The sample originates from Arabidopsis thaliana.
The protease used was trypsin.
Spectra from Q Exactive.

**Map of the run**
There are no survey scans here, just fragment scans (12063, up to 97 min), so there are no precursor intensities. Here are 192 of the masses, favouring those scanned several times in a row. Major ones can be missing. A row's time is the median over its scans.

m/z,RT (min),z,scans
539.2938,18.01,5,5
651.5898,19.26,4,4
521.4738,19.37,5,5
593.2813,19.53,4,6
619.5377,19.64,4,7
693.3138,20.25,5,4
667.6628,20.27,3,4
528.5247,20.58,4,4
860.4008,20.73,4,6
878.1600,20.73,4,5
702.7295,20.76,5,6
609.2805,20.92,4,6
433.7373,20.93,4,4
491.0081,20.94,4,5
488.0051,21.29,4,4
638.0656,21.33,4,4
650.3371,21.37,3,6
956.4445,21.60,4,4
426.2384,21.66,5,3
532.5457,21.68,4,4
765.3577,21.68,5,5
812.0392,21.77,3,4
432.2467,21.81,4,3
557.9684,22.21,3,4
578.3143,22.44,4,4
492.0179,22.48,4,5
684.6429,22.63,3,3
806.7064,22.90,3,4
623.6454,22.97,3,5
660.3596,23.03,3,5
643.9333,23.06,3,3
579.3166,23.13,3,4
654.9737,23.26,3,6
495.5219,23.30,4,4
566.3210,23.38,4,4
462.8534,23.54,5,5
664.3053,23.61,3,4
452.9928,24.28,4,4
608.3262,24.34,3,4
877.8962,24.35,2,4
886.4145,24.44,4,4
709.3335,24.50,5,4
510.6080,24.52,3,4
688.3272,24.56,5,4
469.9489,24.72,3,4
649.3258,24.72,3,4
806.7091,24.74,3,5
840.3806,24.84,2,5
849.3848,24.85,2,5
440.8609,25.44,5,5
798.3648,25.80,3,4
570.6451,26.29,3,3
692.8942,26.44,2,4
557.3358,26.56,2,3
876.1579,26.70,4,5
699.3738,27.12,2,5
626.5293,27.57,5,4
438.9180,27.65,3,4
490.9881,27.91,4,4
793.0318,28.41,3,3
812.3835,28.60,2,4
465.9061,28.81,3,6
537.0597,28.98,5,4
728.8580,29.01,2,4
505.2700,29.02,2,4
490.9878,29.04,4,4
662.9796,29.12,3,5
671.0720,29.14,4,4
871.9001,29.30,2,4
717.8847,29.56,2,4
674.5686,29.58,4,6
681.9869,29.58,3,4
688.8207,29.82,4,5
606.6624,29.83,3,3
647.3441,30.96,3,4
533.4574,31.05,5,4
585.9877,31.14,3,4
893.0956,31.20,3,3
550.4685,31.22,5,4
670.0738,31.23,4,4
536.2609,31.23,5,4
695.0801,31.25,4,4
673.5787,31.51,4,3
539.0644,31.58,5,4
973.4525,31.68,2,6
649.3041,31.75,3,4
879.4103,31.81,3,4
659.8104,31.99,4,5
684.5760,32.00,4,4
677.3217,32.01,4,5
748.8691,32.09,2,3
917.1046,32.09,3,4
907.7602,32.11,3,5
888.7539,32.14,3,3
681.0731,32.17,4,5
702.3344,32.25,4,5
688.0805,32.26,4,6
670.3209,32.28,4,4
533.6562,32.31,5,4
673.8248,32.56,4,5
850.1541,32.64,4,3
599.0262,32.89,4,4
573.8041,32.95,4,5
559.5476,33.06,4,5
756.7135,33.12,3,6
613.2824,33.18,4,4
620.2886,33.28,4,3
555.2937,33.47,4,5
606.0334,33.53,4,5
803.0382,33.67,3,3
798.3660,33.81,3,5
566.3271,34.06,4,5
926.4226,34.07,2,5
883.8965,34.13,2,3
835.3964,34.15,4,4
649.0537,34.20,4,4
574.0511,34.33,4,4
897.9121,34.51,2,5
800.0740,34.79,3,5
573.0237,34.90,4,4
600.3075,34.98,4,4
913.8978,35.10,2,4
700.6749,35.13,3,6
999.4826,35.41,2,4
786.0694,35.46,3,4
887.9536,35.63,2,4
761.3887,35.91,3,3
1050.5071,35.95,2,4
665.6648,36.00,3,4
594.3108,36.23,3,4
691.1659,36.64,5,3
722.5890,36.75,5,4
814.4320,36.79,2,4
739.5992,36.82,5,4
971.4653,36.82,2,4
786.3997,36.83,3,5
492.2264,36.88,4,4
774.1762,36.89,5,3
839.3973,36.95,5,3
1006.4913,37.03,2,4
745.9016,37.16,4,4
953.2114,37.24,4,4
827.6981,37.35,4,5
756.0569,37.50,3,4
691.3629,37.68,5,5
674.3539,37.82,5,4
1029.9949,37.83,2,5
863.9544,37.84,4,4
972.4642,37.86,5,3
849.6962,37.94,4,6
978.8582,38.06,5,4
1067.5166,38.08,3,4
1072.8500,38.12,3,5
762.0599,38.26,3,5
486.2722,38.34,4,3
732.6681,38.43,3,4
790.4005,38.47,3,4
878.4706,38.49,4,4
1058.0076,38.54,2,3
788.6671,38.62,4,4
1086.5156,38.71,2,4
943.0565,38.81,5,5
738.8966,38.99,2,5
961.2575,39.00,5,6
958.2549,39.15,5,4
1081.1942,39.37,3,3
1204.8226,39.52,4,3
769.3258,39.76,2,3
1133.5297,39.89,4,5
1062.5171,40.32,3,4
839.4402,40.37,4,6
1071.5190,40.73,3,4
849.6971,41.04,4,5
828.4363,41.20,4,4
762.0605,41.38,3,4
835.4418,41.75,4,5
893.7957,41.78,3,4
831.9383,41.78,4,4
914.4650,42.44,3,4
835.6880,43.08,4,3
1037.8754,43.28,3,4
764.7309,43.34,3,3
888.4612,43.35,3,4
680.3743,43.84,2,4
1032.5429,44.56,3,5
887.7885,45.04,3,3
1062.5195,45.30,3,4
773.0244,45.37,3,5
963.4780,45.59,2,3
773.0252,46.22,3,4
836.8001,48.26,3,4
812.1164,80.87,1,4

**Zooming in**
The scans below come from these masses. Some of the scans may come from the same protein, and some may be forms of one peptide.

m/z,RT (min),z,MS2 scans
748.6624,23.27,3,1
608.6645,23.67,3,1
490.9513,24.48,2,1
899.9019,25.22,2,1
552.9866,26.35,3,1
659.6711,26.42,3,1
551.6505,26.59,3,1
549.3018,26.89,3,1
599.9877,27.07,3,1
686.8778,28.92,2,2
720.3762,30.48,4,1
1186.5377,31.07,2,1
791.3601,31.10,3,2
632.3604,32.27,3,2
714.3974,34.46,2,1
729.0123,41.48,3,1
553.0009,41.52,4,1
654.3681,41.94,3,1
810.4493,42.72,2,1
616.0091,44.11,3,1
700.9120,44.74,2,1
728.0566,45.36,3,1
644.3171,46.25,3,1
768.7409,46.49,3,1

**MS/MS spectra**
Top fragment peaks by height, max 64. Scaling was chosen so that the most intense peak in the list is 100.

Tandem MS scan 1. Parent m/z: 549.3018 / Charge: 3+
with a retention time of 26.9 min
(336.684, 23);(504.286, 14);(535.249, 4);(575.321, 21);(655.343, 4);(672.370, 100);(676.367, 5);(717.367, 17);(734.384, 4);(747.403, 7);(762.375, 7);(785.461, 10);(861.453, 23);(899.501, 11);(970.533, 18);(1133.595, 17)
Likeliest peptide: LVGDKYANLPASEIR (99%)
Protein: Fatty-acid-binding protein 1 (FAP1, Q9M1X2)
Peaks accounted for:
(336.684, 23) "y6(2+)";(504.286, 14) "y4";(535.249, 4) "?";(575.321, 21) "y5";(655.343, 4) "y6-NH3";(672.370, 100) "y6";(676.367, 5) "b6";(717.367, 17) "y13(2+)";(734.384, 4) "?";(747.403, 7) "b7";(762.375, 7) "?";(785.461, 10) "y7";(861.453, 23) "b8";(899.501, 11) "y8";(970.533, 18) "y9";(1133.595, 17) "y10"

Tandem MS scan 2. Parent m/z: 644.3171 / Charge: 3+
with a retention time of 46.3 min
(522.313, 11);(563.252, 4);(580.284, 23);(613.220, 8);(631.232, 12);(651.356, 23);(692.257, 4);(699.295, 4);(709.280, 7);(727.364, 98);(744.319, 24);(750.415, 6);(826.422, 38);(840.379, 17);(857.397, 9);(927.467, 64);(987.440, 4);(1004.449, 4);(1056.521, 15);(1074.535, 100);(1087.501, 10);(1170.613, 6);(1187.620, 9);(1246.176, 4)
Likeliest peptide: NTDGENLLFTVFNQYR (90%)
Protein: Uncharacterized GPI-anchored protein At5g19240 (At5g19240, Q84VZ5)
Peaks accounted for:
(522.313, 11) "?";(563.252, 4) "y4-NH3";(580.284, 23) "y4";(613.220, 8) "b6-H2O";(631.232, 12) "b6";(651.356, 23) "?";(692.257, 4) "?";(699.295, 4) "?";(709.280, 7) "?";(727.364, 98) "?";(744.319, 24) "b7";(750.415, 6) "?";(826.422, 38) "y6";(840.379, 17) "b8-NH3";(857.397, 9) "b8";(927.467, 64) "y7";(987.440, 4) "b9-NH3";(1004.449, 4) "?";(1056.521, 15) "y8-H2O";(1074.535, 100) "y8";(1087.501, 10) "b10-H2O";(1170.613, 6) "?";(1187.620, 9) "y9";(1246.176, 4) "?"

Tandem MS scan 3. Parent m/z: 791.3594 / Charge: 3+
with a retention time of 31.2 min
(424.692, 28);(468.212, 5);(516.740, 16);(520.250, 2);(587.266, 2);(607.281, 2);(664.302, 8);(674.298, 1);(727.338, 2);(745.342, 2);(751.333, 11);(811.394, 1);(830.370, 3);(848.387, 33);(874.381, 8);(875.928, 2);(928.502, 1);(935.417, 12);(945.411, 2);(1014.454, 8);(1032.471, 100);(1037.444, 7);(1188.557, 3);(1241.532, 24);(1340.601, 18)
Likeliest peptide: DKDDISAEYFGVPSPSGSGSSGGR (99%)
Protein: At2g20550 (At2g20550, Q9SIL4)
Peaks accounted for:
(424.692, 28) "y10(2+)";(468.212, 5) "y11(2+)";(516.740, 16) "y12(2+)";(520.250, 2) "y6";(587.266, 2) "b5";(607.281, 2) "y7";(664.302, 8) "y8";(674.298, 1) "b6";(727.338, 2) "?";(745.342, 2) "b7";(751.333, 11) "y9";(811.394, 1) "?";(830.370, 3) "y10-H2O";(848.387, 33) "y10";(874.381, 8) "b8";(875.928, 2) "?";(928.502, 1) "?";(935.417, 12) "y11";(945.411, 2) "?";(1014.454, 8) "y12-H2O";(1032.471, 100) "y12";(1037.444, 7) "b9";(1188.557, 3) "y14";(1241.532, 24) "b11";(1340.601, 18) "b12"

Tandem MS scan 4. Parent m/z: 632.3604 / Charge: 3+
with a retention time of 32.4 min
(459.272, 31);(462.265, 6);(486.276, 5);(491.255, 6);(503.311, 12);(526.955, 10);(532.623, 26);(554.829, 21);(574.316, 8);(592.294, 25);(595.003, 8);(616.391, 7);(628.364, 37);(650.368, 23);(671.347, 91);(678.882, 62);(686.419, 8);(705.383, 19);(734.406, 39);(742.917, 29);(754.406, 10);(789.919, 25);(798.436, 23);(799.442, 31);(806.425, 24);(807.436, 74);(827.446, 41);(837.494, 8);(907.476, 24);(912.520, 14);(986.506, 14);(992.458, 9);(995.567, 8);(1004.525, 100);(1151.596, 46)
Likeliest peptide: IKFNIKFPTTLTSEQK (99%)
Protein: At2g20550 (At2g20550, Q9SIL4)
Peaks accounted for:
(459.272, 31) "?";(462.265, 6) "?";(486.276, 5) "b4-NH3";(491.255, 6) "?";(503.311, 12) "?";(526.955, 10) "?";(532.623, 26) "?";(554.829, 21) "?";(574.316, 8) "?";(592.294, 25) "y5";(595.003, 8) "?";(616.391, 7) "b5";(628.364, 37) "?";(650.368, 23) "?";(671.347, 91) "?";(678.882, 62) "?";(686.419, 8) "?";(705.383, 19) "y6";(734.406, 39) "?";(742.917, 29) "?";(754.406, 10) "?";(789.919, 25) "?";(798.436, 23) "?";(799.442, 31) "?";(806.425, 24) "y7";(807.436, 74) "?";(827.446, 41) "y14(2+)";(837.494, 8) "?";(907.476, 24) "y8";(912.520, 14) "?";(986.506, 14) "y9-H2O";(992.458, 9) "?";(995.567, 8) "?";(1004.525, 100) "y9";(1151.596, 46) "y10"

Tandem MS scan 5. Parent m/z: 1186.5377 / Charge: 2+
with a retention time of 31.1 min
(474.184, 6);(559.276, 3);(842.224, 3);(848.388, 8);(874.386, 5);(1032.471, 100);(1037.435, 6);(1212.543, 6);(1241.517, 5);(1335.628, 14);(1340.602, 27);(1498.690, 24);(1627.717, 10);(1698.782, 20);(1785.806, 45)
The same neutral mass as scan 3, in a different charge state and at about the same time. Shared peaks include that scan's b8, b9, b11, b12, y10 and y12.
Likeliest peptide: DKDDISAEYFGVPSPSGSGSSGGR (90%)
Protein: At2g20550 (At2g20550, Q9SIL4)
Peaks accounted for:
(474.184, 6) "b4";(559.276, 3) "?";(842.224, 3) "?";(848.388, 8) "y10";(874.386, 5) "b8";(1032.471, 100) "y12";(1037.435, 6) "b9";(1212.543, 6) "?";(1241.517, 5) "b11";(1335.628, 14) "y15";(1340.602, 27) "b12";(1498.690, 24) "y16";(1627.717, 10) "y17";(1698.782, 20) "y18";(1785.806, 45) "y19"

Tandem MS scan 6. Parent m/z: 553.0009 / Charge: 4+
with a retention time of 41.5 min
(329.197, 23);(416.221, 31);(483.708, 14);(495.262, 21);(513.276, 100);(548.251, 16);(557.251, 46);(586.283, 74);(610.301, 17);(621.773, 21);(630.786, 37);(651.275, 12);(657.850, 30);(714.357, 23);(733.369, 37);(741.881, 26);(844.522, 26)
Likeliest peptide: NKDDIFSEFFEVSNPSGPR plus an aluminium ion in place of three protons (+23.958 Da), site not determined (40%)
Protein: At2g20550 (At2g20550, Q9SIL4), if the peptide is right
Peaks accounted for:
(329.197, 23) "y3";(416.221, 31) "y4";(483.708, 14) "y9(2+)";(495.262, 21) "y5-H2O";(513.276, 100) "y5";(548.251, 16) "y10-H2O(2+)";(557.251, 46) "y10(2+)";(586.283, 74) "b5";(610.301, 17) "y6-NH3";(621.773, 21) "y11-H2O(2+)";(630.786, 37) "y11(2+)";(651.275, 12) "?";(657.850, 30) "?";(714.357, 23) "y7";(733.369, 37) "?";(741.881, 26) "?";(844.522, 26) "?"

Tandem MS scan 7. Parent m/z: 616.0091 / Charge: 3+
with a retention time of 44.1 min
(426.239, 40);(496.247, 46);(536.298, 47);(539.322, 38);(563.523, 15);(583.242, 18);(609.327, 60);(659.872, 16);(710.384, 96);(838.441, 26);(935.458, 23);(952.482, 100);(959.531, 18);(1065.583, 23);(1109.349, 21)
Likeliest peptide: EIPSLQLINQTLSYAR (90%)
Protein: 26S proteasome non-ATPase regulatory subunit 8 homolog A (RPN12A, Q9SGW3)
Peaks accounted for:
(426.239, 40) "?";(496.247, 46) "y4";(536.298, 47) "?";(539.322, 38) "?";(563.523, 15) "?";(583.242, 18) "?";(609.327, 60) "y5";(659.872, 16) "?";(710.384, 96) "y6";(838.441, 26) "y7";(935.458, 23) "y8-NH3";(952.482, 100) "y8";(959.531, 18) "?";(1065.583, 23) "y9";(1109.349, 21) "?"

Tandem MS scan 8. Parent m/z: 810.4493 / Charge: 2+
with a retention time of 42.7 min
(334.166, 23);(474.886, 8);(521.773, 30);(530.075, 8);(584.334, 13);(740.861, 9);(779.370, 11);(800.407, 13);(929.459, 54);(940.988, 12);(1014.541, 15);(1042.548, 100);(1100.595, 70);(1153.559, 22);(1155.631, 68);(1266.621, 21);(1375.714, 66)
Likeliest peptide: VGGKLEDTELIYGIL (90%)
Protein: T-complex protein 1 subunit epsilon (CCT5, O04450)
Peaks accounted for:
(334.166, 23) "?";(474.886, 8) "?";(521.773, 30) "b10(2+)";(530.075, 8) "?";(584.334, 13) "b6";(740.861, 9) "?";(779.370, 11) "?";(800.407, 13) "b8";(929.459, 54) "b9";(940.988, 12) "?";(1014.541, 15) "a10";(1042.548, 100) "b10";(1100.595, 70) "?";(1153.559, 22) "?";(1155.631, 68) "b11";(1266.621, 21) "?";(1375.714, 66) "b13"

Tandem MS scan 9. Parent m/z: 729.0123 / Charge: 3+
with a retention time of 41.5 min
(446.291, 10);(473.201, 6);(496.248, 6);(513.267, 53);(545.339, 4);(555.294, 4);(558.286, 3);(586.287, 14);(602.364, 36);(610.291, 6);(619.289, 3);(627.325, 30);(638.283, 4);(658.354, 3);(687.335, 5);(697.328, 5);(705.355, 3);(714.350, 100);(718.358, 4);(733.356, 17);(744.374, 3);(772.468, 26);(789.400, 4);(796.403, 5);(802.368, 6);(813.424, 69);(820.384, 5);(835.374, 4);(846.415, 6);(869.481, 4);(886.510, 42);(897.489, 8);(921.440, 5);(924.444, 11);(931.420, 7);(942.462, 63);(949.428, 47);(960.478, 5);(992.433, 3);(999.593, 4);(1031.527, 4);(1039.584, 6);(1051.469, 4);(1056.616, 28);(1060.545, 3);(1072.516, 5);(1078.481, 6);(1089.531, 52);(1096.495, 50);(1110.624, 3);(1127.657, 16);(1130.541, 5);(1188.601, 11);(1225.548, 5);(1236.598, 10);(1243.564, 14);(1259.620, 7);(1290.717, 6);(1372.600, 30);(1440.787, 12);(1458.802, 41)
Likeliest peptide: NKDDIFSEFFEVSNPSGPR (99%)
Protein: At2g20550 (At2g20550, Q9SIL4)
Peaks accounted for:
(446.291, 10) "?";(473.201, 6) "b4";(496.248, 6) "y5-NH3";(513.267, 53) "?";(545.339, 4) "?";(555.294, 4) "?";(558.286, 3) "a5";(586.287, 14) "b5";(602.364, 36) "?";(610.291, 6) "y6-NH3";(619.289, 3) "?";(627.325, 30) "y6";(638.283, 4) "?";(658.354, 3) "?";(687.335, 5) "?";(697.328, 5) "y7-NH3";(705.355, 3) "a6";(714.350, 100) "y7";(718.358, 4) "?";(733.356, 17) "b6";(744.374, 3) "?";(772.468, 26) "?";(789.400, 4) "?";(796.403, 5) "y8-NH3";(802.368, 6) "b7-H2O";(813.424, 69) "y8";(820.384, 5) "b7";(835.374, 4) "?";(846.415, 6) "?";(869.481, 4) "?";(886.510, 42) "?";(897.489, 8) "?";(921.440, 5) "?";(924.444, 11) "y9-H2O";(931.420, 7) "b8-H2O";(942.462, 63) "y9";(949.428, 47) "b8";(960.478, 5) "?";(992.433, 3) "?";(999.593, 4) "?";(1031.527, 4) "?";(1039.584, 6) "?";(1051.469, 4) "?";(1056.616, 28) "?";(1060.545, 3) "?";(1072.516, 5) "y10-NH3";(1078.481, 6) "b9-H2O";(1089.531, 52) "y10";(1096.495, 50) "b9";(1110.624, 3) "?";(1127.657, 16) "?";(1130.541, 5) "?";(1188.601, 11) "?";(1225.548, 5) "b10-H2O";(1236.598, 10) "y11";(1243.564, 14) "b10";(1259.620, 7) "?";(1290.717, 6) "?";(1372.600, 30) "b11";(1440.787, 12) "?";(1458.802, 41) "?"
Likely co-fragmented peptide: AAVTPAFAPAYAGINGLGVSLAR (3+), giving 545.34 = y5, 602.36 = y6, 658.35 = b7, 772.47 = y8, 886.51 = y9, 897.49 = b10, 999.59 = y10, 1056.62 = y11, 1060.55 = b11, 1127.66 = y12, 1188.60 = b13, 1290.72 = y13, 1458.80 = y15

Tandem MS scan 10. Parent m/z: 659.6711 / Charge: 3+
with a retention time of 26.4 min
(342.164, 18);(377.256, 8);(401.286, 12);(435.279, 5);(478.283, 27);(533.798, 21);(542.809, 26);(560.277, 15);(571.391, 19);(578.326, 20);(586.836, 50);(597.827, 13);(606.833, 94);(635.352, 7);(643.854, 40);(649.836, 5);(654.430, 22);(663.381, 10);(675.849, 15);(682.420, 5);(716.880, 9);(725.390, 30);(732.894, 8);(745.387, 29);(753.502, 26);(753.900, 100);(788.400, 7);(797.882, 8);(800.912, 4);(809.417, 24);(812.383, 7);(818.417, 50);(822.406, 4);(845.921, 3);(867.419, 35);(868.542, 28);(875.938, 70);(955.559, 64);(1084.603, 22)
Likeliest peptide: unidentified

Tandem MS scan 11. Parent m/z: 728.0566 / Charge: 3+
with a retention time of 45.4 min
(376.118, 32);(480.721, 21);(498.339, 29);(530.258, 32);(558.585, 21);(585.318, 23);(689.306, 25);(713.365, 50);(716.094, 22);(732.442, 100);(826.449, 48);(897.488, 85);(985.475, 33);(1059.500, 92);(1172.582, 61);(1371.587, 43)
Likeliest peptide: VPDVDYIQELLAIQQQGPR (90%)
Protein: hypothetical protein (AN1_LOCUS16367, A0A654FJC0)
Peaks accounted for:
(376.118, 32) "?";(480.721, 21) "?";(498.339, 29) "?";(530.258, 32) "?";(558.585, 21) "?";(585.318, 23) "y5";(689.306, 25) "b6";(713.365, 50) "y6";(716.094, 22) "?";(732.442, 100) "?";(826.449, 48) "y7";(897.488, 85) "y8";(985.475, 33) "?";(1059.500, 92) "b9";(1172.582, 61) "b10";(1371.587, 43) "?"

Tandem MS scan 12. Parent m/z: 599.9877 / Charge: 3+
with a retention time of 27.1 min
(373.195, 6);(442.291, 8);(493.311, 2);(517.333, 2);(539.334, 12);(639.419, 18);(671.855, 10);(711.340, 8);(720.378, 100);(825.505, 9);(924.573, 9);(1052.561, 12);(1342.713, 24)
Likeliest peptide: TTRPESIDSRHGKSVK (60%)
Protein: G1/S-specific cyclin-E protein (AN1_LOCUS9728, A0A654F8Z2), if the peptide is right
Peaks accounted for:
(373.195, 6) "?";(442.291, 8) "?";(493.311, 2) "?";(517.333, 2) "?";(539.334, 12) "?";(639.419, 18) "?";(671.855, 10) "y12(2+)";(711.340, 8) "?";(720.378, 100) "y13(2+)";(825.505, 9) "?";(924.573, 9) "?";(1052.561, 12) "?";(1342.713, 24) "y12"

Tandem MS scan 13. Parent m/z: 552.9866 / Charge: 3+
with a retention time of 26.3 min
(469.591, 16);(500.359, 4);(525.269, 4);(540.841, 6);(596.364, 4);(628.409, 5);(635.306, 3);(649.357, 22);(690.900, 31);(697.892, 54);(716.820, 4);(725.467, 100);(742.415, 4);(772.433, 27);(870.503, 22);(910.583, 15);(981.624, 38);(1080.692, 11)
Likeliest peptide: IYGDQVAK[Carbamidomethyl]PGAIIVR (90%)
Protein: Large ribosomal subunit protein bL27c (RPL27, Q9FLN4)
Peaks accounted for:
(469.591, 16) "?";(500.359, 4) "y4";(525.269, 4) "?";(540.841, 6) "y10(2+)";(596.364, 4) "y11-NH3(2+)";(628.409, 5) "y6";(635.306, 3) "?";(649.357, 22) "?";(690.900, 31) "y13(2+)";(697.892, 54) "?";(716.820, 4) "?";(725.467, 100) "y7";(742.415, 4) "?";(772.433, 27) "y14(2+)";(870.503, 22) "?";(910.583, 15) "y8";(981.624, 38) "y9";(1080.692, 11) "y10"

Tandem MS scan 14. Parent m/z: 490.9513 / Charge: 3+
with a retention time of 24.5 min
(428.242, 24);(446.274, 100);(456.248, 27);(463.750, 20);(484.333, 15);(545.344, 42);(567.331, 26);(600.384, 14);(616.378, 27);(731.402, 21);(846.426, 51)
Likeliest peptide: RKQVLDDAVSALR (90%)
Protein: Peroxisomal 2,4-dienoyl-CoA reductase [(3E)-enoyl-CoA-producing] (At3g12800, Q9LTV6)
Peaks accounted for:
(428.242, 24) "b7(2+)";(446.274, 100) "y4";(456.248, 27) "internal QVLD";(463.750, 20) "b8(2+)";(484.333, 15) "?";(545.344, 42) "y5";(567.331, 26) "?";(600.384, 14) "?";(616.378, 27) "y6";(731.402, 21) "y7";(846.426, 51) "y8"

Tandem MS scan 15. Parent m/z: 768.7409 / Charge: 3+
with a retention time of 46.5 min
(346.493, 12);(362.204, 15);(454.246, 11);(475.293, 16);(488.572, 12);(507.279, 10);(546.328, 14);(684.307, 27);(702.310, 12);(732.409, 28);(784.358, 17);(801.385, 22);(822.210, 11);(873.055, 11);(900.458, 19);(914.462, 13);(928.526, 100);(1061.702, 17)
Likeliest peptide: VTNWSNVVIAYEPVWAIGTGK (90%)
Protein: Triosephosphate isomerase, cytosolic (CTIMC, P48491)
Peaks accounted for:
(346.493, 12) "?";(362.204, 15) "y4";(454.246, 11) "internal PVWA";(475.293, 16) "y5";(488.572, 12) "?";(507.279, 10) "?";(546.328, 14) "y6";(684.307, 27) "b6-H2O";(702.310, 12) "b6";(732.409, 28) "y7";(784.358, 17) "b7-NH3";(801.385, 22) "b7";(822.210, 11) "?";(873.055, 11) "?";(900.458, 19) "b8";(914.462, 13) "?";(928.526, 100) "y9";(1061.702, 17) "?"

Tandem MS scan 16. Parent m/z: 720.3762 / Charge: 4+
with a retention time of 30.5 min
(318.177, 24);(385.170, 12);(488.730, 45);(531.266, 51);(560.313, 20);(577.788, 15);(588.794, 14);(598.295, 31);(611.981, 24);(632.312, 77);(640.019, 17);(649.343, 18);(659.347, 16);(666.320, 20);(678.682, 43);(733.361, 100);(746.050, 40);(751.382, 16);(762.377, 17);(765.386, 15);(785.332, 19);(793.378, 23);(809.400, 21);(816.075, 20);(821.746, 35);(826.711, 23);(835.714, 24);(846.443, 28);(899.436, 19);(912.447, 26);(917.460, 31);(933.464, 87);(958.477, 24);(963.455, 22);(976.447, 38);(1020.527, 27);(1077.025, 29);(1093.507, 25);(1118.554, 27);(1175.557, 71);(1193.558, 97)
Likeliest peptide: AFVVHELKDDLGKGGHELSLTTGNAGGR (90%)
Protein: Superoxide dismutase [Cu-Zn] 2, chloroplastic (CSD2, O78310)
Peaks accounted for:
(318.177, 24) "b3";(385.170, 12) "?";(488.730, 45) "?";(531.266, 51) "y6";(560.313, 20) "?";(577.788, 15) "b10(2+)";(588.794, 14) "?";(598.295, 31) "?";(611.981, 24) "?";(632.312, 77) "y7";(640.019, 17) "?";(649.343, 18) "b18(3+)";(659.347, 16) "?";(666.320, 20) "?";(678.682, 43) "?";(733.361, 100) "y8";(746.050, 40) "?";(751.382, 16) "?";(762.377, 17) "?";(765.386, 15) "?";(785.332, 19) "?";(793.378, 23) "?";(809.400, 21) "?";(816.075, 20) "?";(821.746, 35) "?";(826.711, 23) "?";(835.714, 24) "?";(846.443, 28) "y9";(899.436, 19) "?";(912.447, 26) "?";(917.460, 31) "?";(933.464, 87) "y10";(958.477, 24) "?";(963.455, 22) "?";(976.447, 38) "?";(1020.527, 27) "?";(1077.025, 29) "?";(1093.507, 25) "?";(1118.554, 27) "?";(1175.557, 71) "?";(1193.558, 97) "?"

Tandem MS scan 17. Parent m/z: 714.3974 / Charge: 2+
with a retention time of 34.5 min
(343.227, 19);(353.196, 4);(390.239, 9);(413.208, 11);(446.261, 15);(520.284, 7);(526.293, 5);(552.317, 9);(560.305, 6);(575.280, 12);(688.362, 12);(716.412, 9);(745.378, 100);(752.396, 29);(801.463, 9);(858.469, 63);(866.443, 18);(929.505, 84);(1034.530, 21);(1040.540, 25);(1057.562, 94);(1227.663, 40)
Likeliest peptide: SLGIQAIGLEGDVR (99%)
Protein: Peroxisomal 2,4-dienoyl-CoA reductase [(3E)-enoyl-CoA-producing] (At3g12800, Q9LTV6)
Peaks accounted for:
(343.227, 19) "?";(353.196, 4) "?";(390.239, 9) "?";(413.208, 11) "?";(446.261, 15) "?";(520.284, 7) "y10-H2O(2+)";(526.293, 5) "?";(552.317, 9) "b6-H2O";(560.305, 6) "?";(575.280, 12) "y5";(688.362, 12) "y6";(716.412, 9) "?";(745.378, 100) "y7";(752.396, 29) "?";(801.463, 9) "?";(858.469, 63) "y8";(866.443, 18) "?";(929.505, 84) "y9";(1034.530, 21) "?";(1040.540, 25) "y10-NH3";(1057.562, 94) "y10";(1227.663, 40) "y12"

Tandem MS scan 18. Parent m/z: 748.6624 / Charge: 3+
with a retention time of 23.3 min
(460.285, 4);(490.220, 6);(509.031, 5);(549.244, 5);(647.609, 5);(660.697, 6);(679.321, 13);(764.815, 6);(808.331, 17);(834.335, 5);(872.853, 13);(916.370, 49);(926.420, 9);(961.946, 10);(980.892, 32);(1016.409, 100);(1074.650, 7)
Likeliest peptide: VLAESESSAFEDQC[Carbamidomethyl]GR[Methyl]C[Carbamidomethyl]ER (25%); else VLAESESSAFEDQC[Carbamidomethyl]GRC[Carbamidomethyl]E[Methyl]R (10%)
Protein: Beta carbonic anhydrase 2, chloroplastic (BCA2, P42737), if the peptide is right
Peaks accounted for (first sequence):
(460.285, 4) "?";(490.220, 6) "?";(509.031, 5) "?";(549.244, 5) "?";(647.609, 5) "?";(660.697, 6) "?";(679.321, 13) "?";(764.815, 6) "y12(2+)";(808.331, 17) "y13(2+)";(834.335, 5) "y6-NH3";(872.853, 13) "y14(2+)";(916.370, 49) "y15(2+)";(926.420, 9) "?";(961.946, 10) "?";(980.892, 32) "y16(2+)";(1016.409, 100) "y17(2+)";(1074.650, 7) "?"

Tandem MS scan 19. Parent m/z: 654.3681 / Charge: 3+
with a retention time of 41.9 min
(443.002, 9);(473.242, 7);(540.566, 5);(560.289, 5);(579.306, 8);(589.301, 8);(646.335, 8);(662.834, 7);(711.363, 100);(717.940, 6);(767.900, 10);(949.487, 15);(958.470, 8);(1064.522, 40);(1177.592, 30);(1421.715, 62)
Likeliest peptide: ILSLLPFLNNEKQFER (90%)
Protein: Small ribosomal subunit protein bS18c (rps18, A0A8F5V9S1)
Peaks accounted for:
(443.002, 9) "?";(473.242, 7) "?";(540.566, 5) "?";(560.289, 5) "?";(579.306, 8) "?";(589.301, 8) "y9(2+)";(646.335, 8) "?";(662.834, 7) "y10(2+)";(711.363, 100) "y11(2+)";(717.940, 6) "?";(767.900, 10) "y12(2+)";(949.487, 15) "?";(958.470, 8) "?";(1064.522, 40) "y8";(1177.592, 30) "y9";(1421.715, 62) "y11"

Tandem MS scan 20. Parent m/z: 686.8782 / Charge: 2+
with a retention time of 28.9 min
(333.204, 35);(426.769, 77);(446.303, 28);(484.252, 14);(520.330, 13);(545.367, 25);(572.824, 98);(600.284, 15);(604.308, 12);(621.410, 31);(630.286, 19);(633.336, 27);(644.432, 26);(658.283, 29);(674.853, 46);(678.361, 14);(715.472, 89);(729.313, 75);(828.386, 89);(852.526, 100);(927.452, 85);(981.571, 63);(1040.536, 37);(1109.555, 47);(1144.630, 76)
Likeliest peptide: DIYEHAVVLSVK (99%)
Protein: 26S proteasome non-ATPase regulatory subunit 8 homolog A (RPN12A, Q9SGW3)
Peaks accounted for:
(333.204, 35) "?";(426.769, 77) "y8(2+)";(446.303, 28) "y4";(484.252, 14) "?";(520.330, 13) "?";(545.367, 25) "y5";(572.824, 98) "y10(2+)";(600.284, 15) "?";(604.308, 12) "?";(621.410, 31) "?";(630.286, 19) "a5";(633.336, 27) "?";(644.432, 26) "y6";(658.283, 29) "b5";(674.853, 46) "?";(678.361, 14) "p-NH3(2+)";(715.472, 89) "y7";(729.313, 75) "b6";(828.386, 89) "b7";(852.526, 100) "y8";(927.452, 85) "b8";(981.571, 63) "y9";(1040.536, 37) "b9";(1109.555, 47) "b10-H2O";(1144.630, 76) "y10"

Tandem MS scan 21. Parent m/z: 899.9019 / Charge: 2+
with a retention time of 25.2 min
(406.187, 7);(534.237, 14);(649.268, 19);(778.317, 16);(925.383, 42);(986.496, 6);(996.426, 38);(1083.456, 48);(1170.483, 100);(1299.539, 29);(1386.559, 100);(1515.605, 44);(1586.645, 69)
Likeliest peptide: VLAESESSAFEDQC[Carbamidomethyl]GR[Methyl] (80%); else VLAESESSAFED[Methyl]QC[Carbamidomethyl]GR (5%)
Protein: Beta carbonic anhydrase 2, chloroplastic (BCA2, P42737)
Peaks accounted for (first sequence):
(406.187, 7) "y3";(534.237, 14) "y4";(649.268, 19) "y5";(778.317, 16) "y6";(925.383, 42) "y7";(986.496, 6) "?";(996.426, 38) "y8";(1083.456, 48) "y9";(1170.483, 100) "y10";(1299.539, 29) "y11";(1386.559, 100) "y12";(1515.605, 44) "y13";(1586.645, 69) "y14"

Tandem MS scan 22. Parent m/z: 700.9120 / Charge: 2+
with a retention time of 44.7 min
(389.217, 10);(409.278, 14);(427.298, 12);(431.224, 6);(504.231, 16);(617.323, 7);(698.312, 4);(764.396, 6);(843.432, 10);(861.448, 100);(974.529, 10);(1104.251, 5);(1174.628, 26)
Against scan 19, the neutral mass is about 560.27 Da lighter. Moved by the same mass, divided by the ion's charge: scan 19's y9 to 617.32 (y5 here), y11 to 861.45 (y7 here), y11(2+) to 431.22 (y7(2+) here).
Likeliest peptide: ILSLLPFLNNEK (90%)
Protein: Small ribosomal subunit protein bS18c (rps18, A0A8F5V9S1)
Peaks accounted for:
(389.217, 10) "?";(409.278, 14) "b4-H2O";(427.298, 12) "b4";(431.224, 6) "y7(2+)";(504.231, 16) "?";(617.323, 7) "y5";(698.312, 4) "?";(764.396, 6) "y6";(843.432, 10) "y7-H2O";(861.448, 100) "y7";(974.529, 10) "y8";(1104.251, 5) "?";(1174.628, 26) "y10"

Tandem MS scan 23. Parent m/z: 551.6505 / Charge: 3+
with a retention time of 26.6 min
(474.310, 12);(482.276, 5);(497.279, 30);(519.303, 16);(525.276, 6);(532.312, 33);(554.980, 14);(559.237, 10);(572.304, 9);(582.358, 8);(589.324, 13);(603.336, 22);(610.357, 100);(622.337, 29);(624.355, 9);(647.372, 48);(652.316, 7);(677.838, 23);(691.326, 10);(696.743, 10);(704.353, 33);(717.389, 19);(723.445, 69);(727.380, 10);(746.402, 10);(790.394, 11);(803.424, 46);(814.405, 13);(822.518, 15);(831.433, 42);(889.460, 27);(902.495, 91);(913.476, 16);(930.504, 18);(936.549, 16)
Likeliest peptide: KGVPDIIVNNAGTINK (90%)
Protein: NADPH-dependent pterin aldehyde reductase (At1g10310, Q9SY73)
Peaks accounted for:
(474.310, 12) "?";(482.276, 5) "?";(497.279, 30) "b5";(519.303, 16) "?";(525.276, 6) "?";(532.312, 33) "y5";(554.980, 14) "?";(559.237, 10) "?";(572.304, 9) "?";(582.358, 8) "?";(589.324, 13) "?";(603.336, 22) "y6";(610.357, 100) "b6";(622.337, 29) "?";(624.355, 9) "?";(647.372, 48) "?";(652.316, 7) "?";(677.838, 23) "?";(691.326, 10) "?";(696.743, 10) "?";(704.353, 33) "?";(717.389, 19) "y7";(723.445, 69) "b7";(727.380, 10) "?";(746.402, 10) "?";(790.394, 11) "?";(803.424, 46) "?";(814.405, 13) "y8-NH3";(822.518, 15) "b8";(831.433, 42) "y8";(889.460, 27) "?";(902.495, 91) "?";(913.476, 16) "y9-NH3";(930.504, 18) "y9";(936.549, 16) "b9"

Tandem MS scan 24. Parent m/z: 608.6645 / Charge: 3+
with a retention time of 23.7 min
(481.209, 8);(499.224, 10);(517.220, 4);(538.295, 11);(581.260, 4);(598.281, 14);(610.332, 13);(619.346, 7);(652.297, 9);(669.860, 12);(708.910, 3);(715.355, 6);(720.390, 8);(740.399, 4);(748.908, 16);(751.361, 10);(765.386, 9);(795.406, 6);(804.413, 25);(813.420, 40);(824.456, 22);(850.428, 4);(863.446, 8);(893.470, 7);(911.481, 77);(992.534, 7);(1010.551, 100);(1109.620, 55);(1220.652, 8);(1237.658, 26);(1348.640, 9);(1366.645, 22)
Likeliest peptide: VVEGTTQVVSGTKYDLK (99%)
Protein: Cysteine proteinase inhibitor 4 (CYS4, Q84WT8)
Peaks accounted for:
(481.209, 8) "?";(499.224, 10) "?";(517.220, 4) "?";(538.295, 11) "y4";(581.260, 4) "?";(598.281, 14) "?";(610.332, 13) "y11-H2O(2+)";(619.346, 7) "y11(2+)";(652.297, 9) "?";(669.860, 12) "y12(2+)";(708.910, 3) "?";(715.355, 6) "b7";(720.390, 8) "y13(2+)";(740.399, 4) "y14-NH3(2+)";(748.908, 16) "y14(2+)";(751.361, 10) "?";(765.386, 9) "?";(795.406, 6) "?";(804.413, 25) "y15-H2O(2+)";(813.420, 40) "y15(2+)";(824.456, 22) "y7";(850.428, 4) "?";(863.446, 8) "?";(893.470, 7) "y8-H2O";(911.481, 77) "y8";(992.534, 7) "y9-H2O";(1010.551, 100) "y9";(1109.620, 55) "y10";(1220.652, 8) "y11-NH3";(1237.658, 26) "y11";(1348.640, 9) "?";(1366.645, 22) "?"

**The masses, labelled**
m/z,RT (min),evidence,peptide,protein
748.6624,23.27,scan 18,VLAESESSAFEDQC[Carbamidomethyl]GR[Methyl]C[Carbamidomethyl]ER (only a guess),"BCA2, if the peptide is right"
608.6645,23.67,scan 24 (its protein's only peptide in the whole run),VVEGTTQVVSGTKYDLK,CYS4 (rests on one peptide)
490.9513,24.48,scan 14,RKQVLDDAVSALR,At3g12800
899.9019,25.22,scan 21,VLAESESSAFEDQC[Carbamidomethyl]GR[Methyl] (site uncertain),BCA2
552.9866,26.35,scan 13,IYGDQVAK[Carbamidomethyl]PGAIIVR,RPL27
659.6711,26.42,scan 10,no label,-
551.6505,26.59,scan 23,KGVPDIIVNNAGTINK,At1g10310
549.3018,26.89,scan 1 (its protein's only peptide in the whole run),LVGDKYANLPASEIR,FAP1 (rests on one peptide)
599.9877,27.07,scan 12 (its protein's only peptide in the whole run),TTRPESIDSRHGKSVK (uncertain),"G1/S-specific cyclin-E protein (A0A654F8Z2), if the peptide is right (rests on one peptide)"
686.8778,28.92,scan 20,DIYEHAVVLSVK,RPN12A
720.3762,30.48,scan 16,AFVVHELKDDLGKGGHELSLTTGNAGGR,CSD2
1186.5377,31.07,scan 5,DKDDISAEYFGVPSPSGSGSSGGR,At2g20550 (Q9SIL4)
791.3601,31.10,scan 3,DKDDISAEYFGVPSPSGSGSSGGR,At2g20550 (Q9SIL4)
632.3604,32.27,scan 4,IKFNIKFPTTLTSEQK,At2g20550 (Q9SIL4)
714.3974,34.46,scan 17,SLGIQAIGLEGDVR,At3g12800
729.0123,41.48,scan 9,NKDDIFSEFFEVSNPSGPR,At2g20550 (Q9SIL4)
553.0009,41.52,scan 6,NKDDIFSEFFEVSNPSGPR with an aluminium ion in place of three protons (+23.958 Da) (unlocalised) (only a guess),"At2g20550 (Q9SIL4), if the peptide is right"
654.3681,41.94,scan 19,ILSLLPFLNNEKQFER,rps18
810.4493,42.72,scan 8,VGGKLEDTELIYGIL,CCT5
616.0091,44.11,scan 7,EIPSLQLINQTLSYAR,RPN12A
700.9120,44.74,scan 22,ILSLLPFLNNEK,rps18
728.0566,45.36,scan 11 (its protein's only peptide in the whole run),VPDVDYIQELLAIQQQGPR,hypothetical protein (A0A654FJC0) (rests on one peptide)
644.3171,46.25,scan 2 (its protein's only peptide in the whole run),NTDGENLLFTVFNQYR,At5g19240 (rests on one peptide)
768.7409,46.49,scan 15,VTNWSNVVIAYEPVWAIGTGK,CTIMC

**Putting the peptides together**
- Scans 3, 4, 5 and 9: 3 peptides of At2g20550 (At2g20550, Q9SIL4). These scans cover residues 47-89 and 261-276 of its 284 residues. Scan 6 may belong here too.
- Scans 7 and 20: 2 peptides of 26S proteasome non-ATPase regulatory subunit 8 homolog A (RPN12A, Q9SGW3). These scans cover residues 63-74 and 246-261 of its 267 residues.
- Scans 14 and 17: 2 peptides of Peroxisomal 2,4-dienoyl-CoA reductase [(3E)-enoyl-CoA-producing] (At3g12800, Q9LTV6). These scans cover residues 45-71 of its 298 residues.
- Scans 19 and 22: 2 peptides of Small ribosomal subunit protein bS18c (rps18, A0A8F5V9S1). These scans cover residues 71-86 of its 101 residues.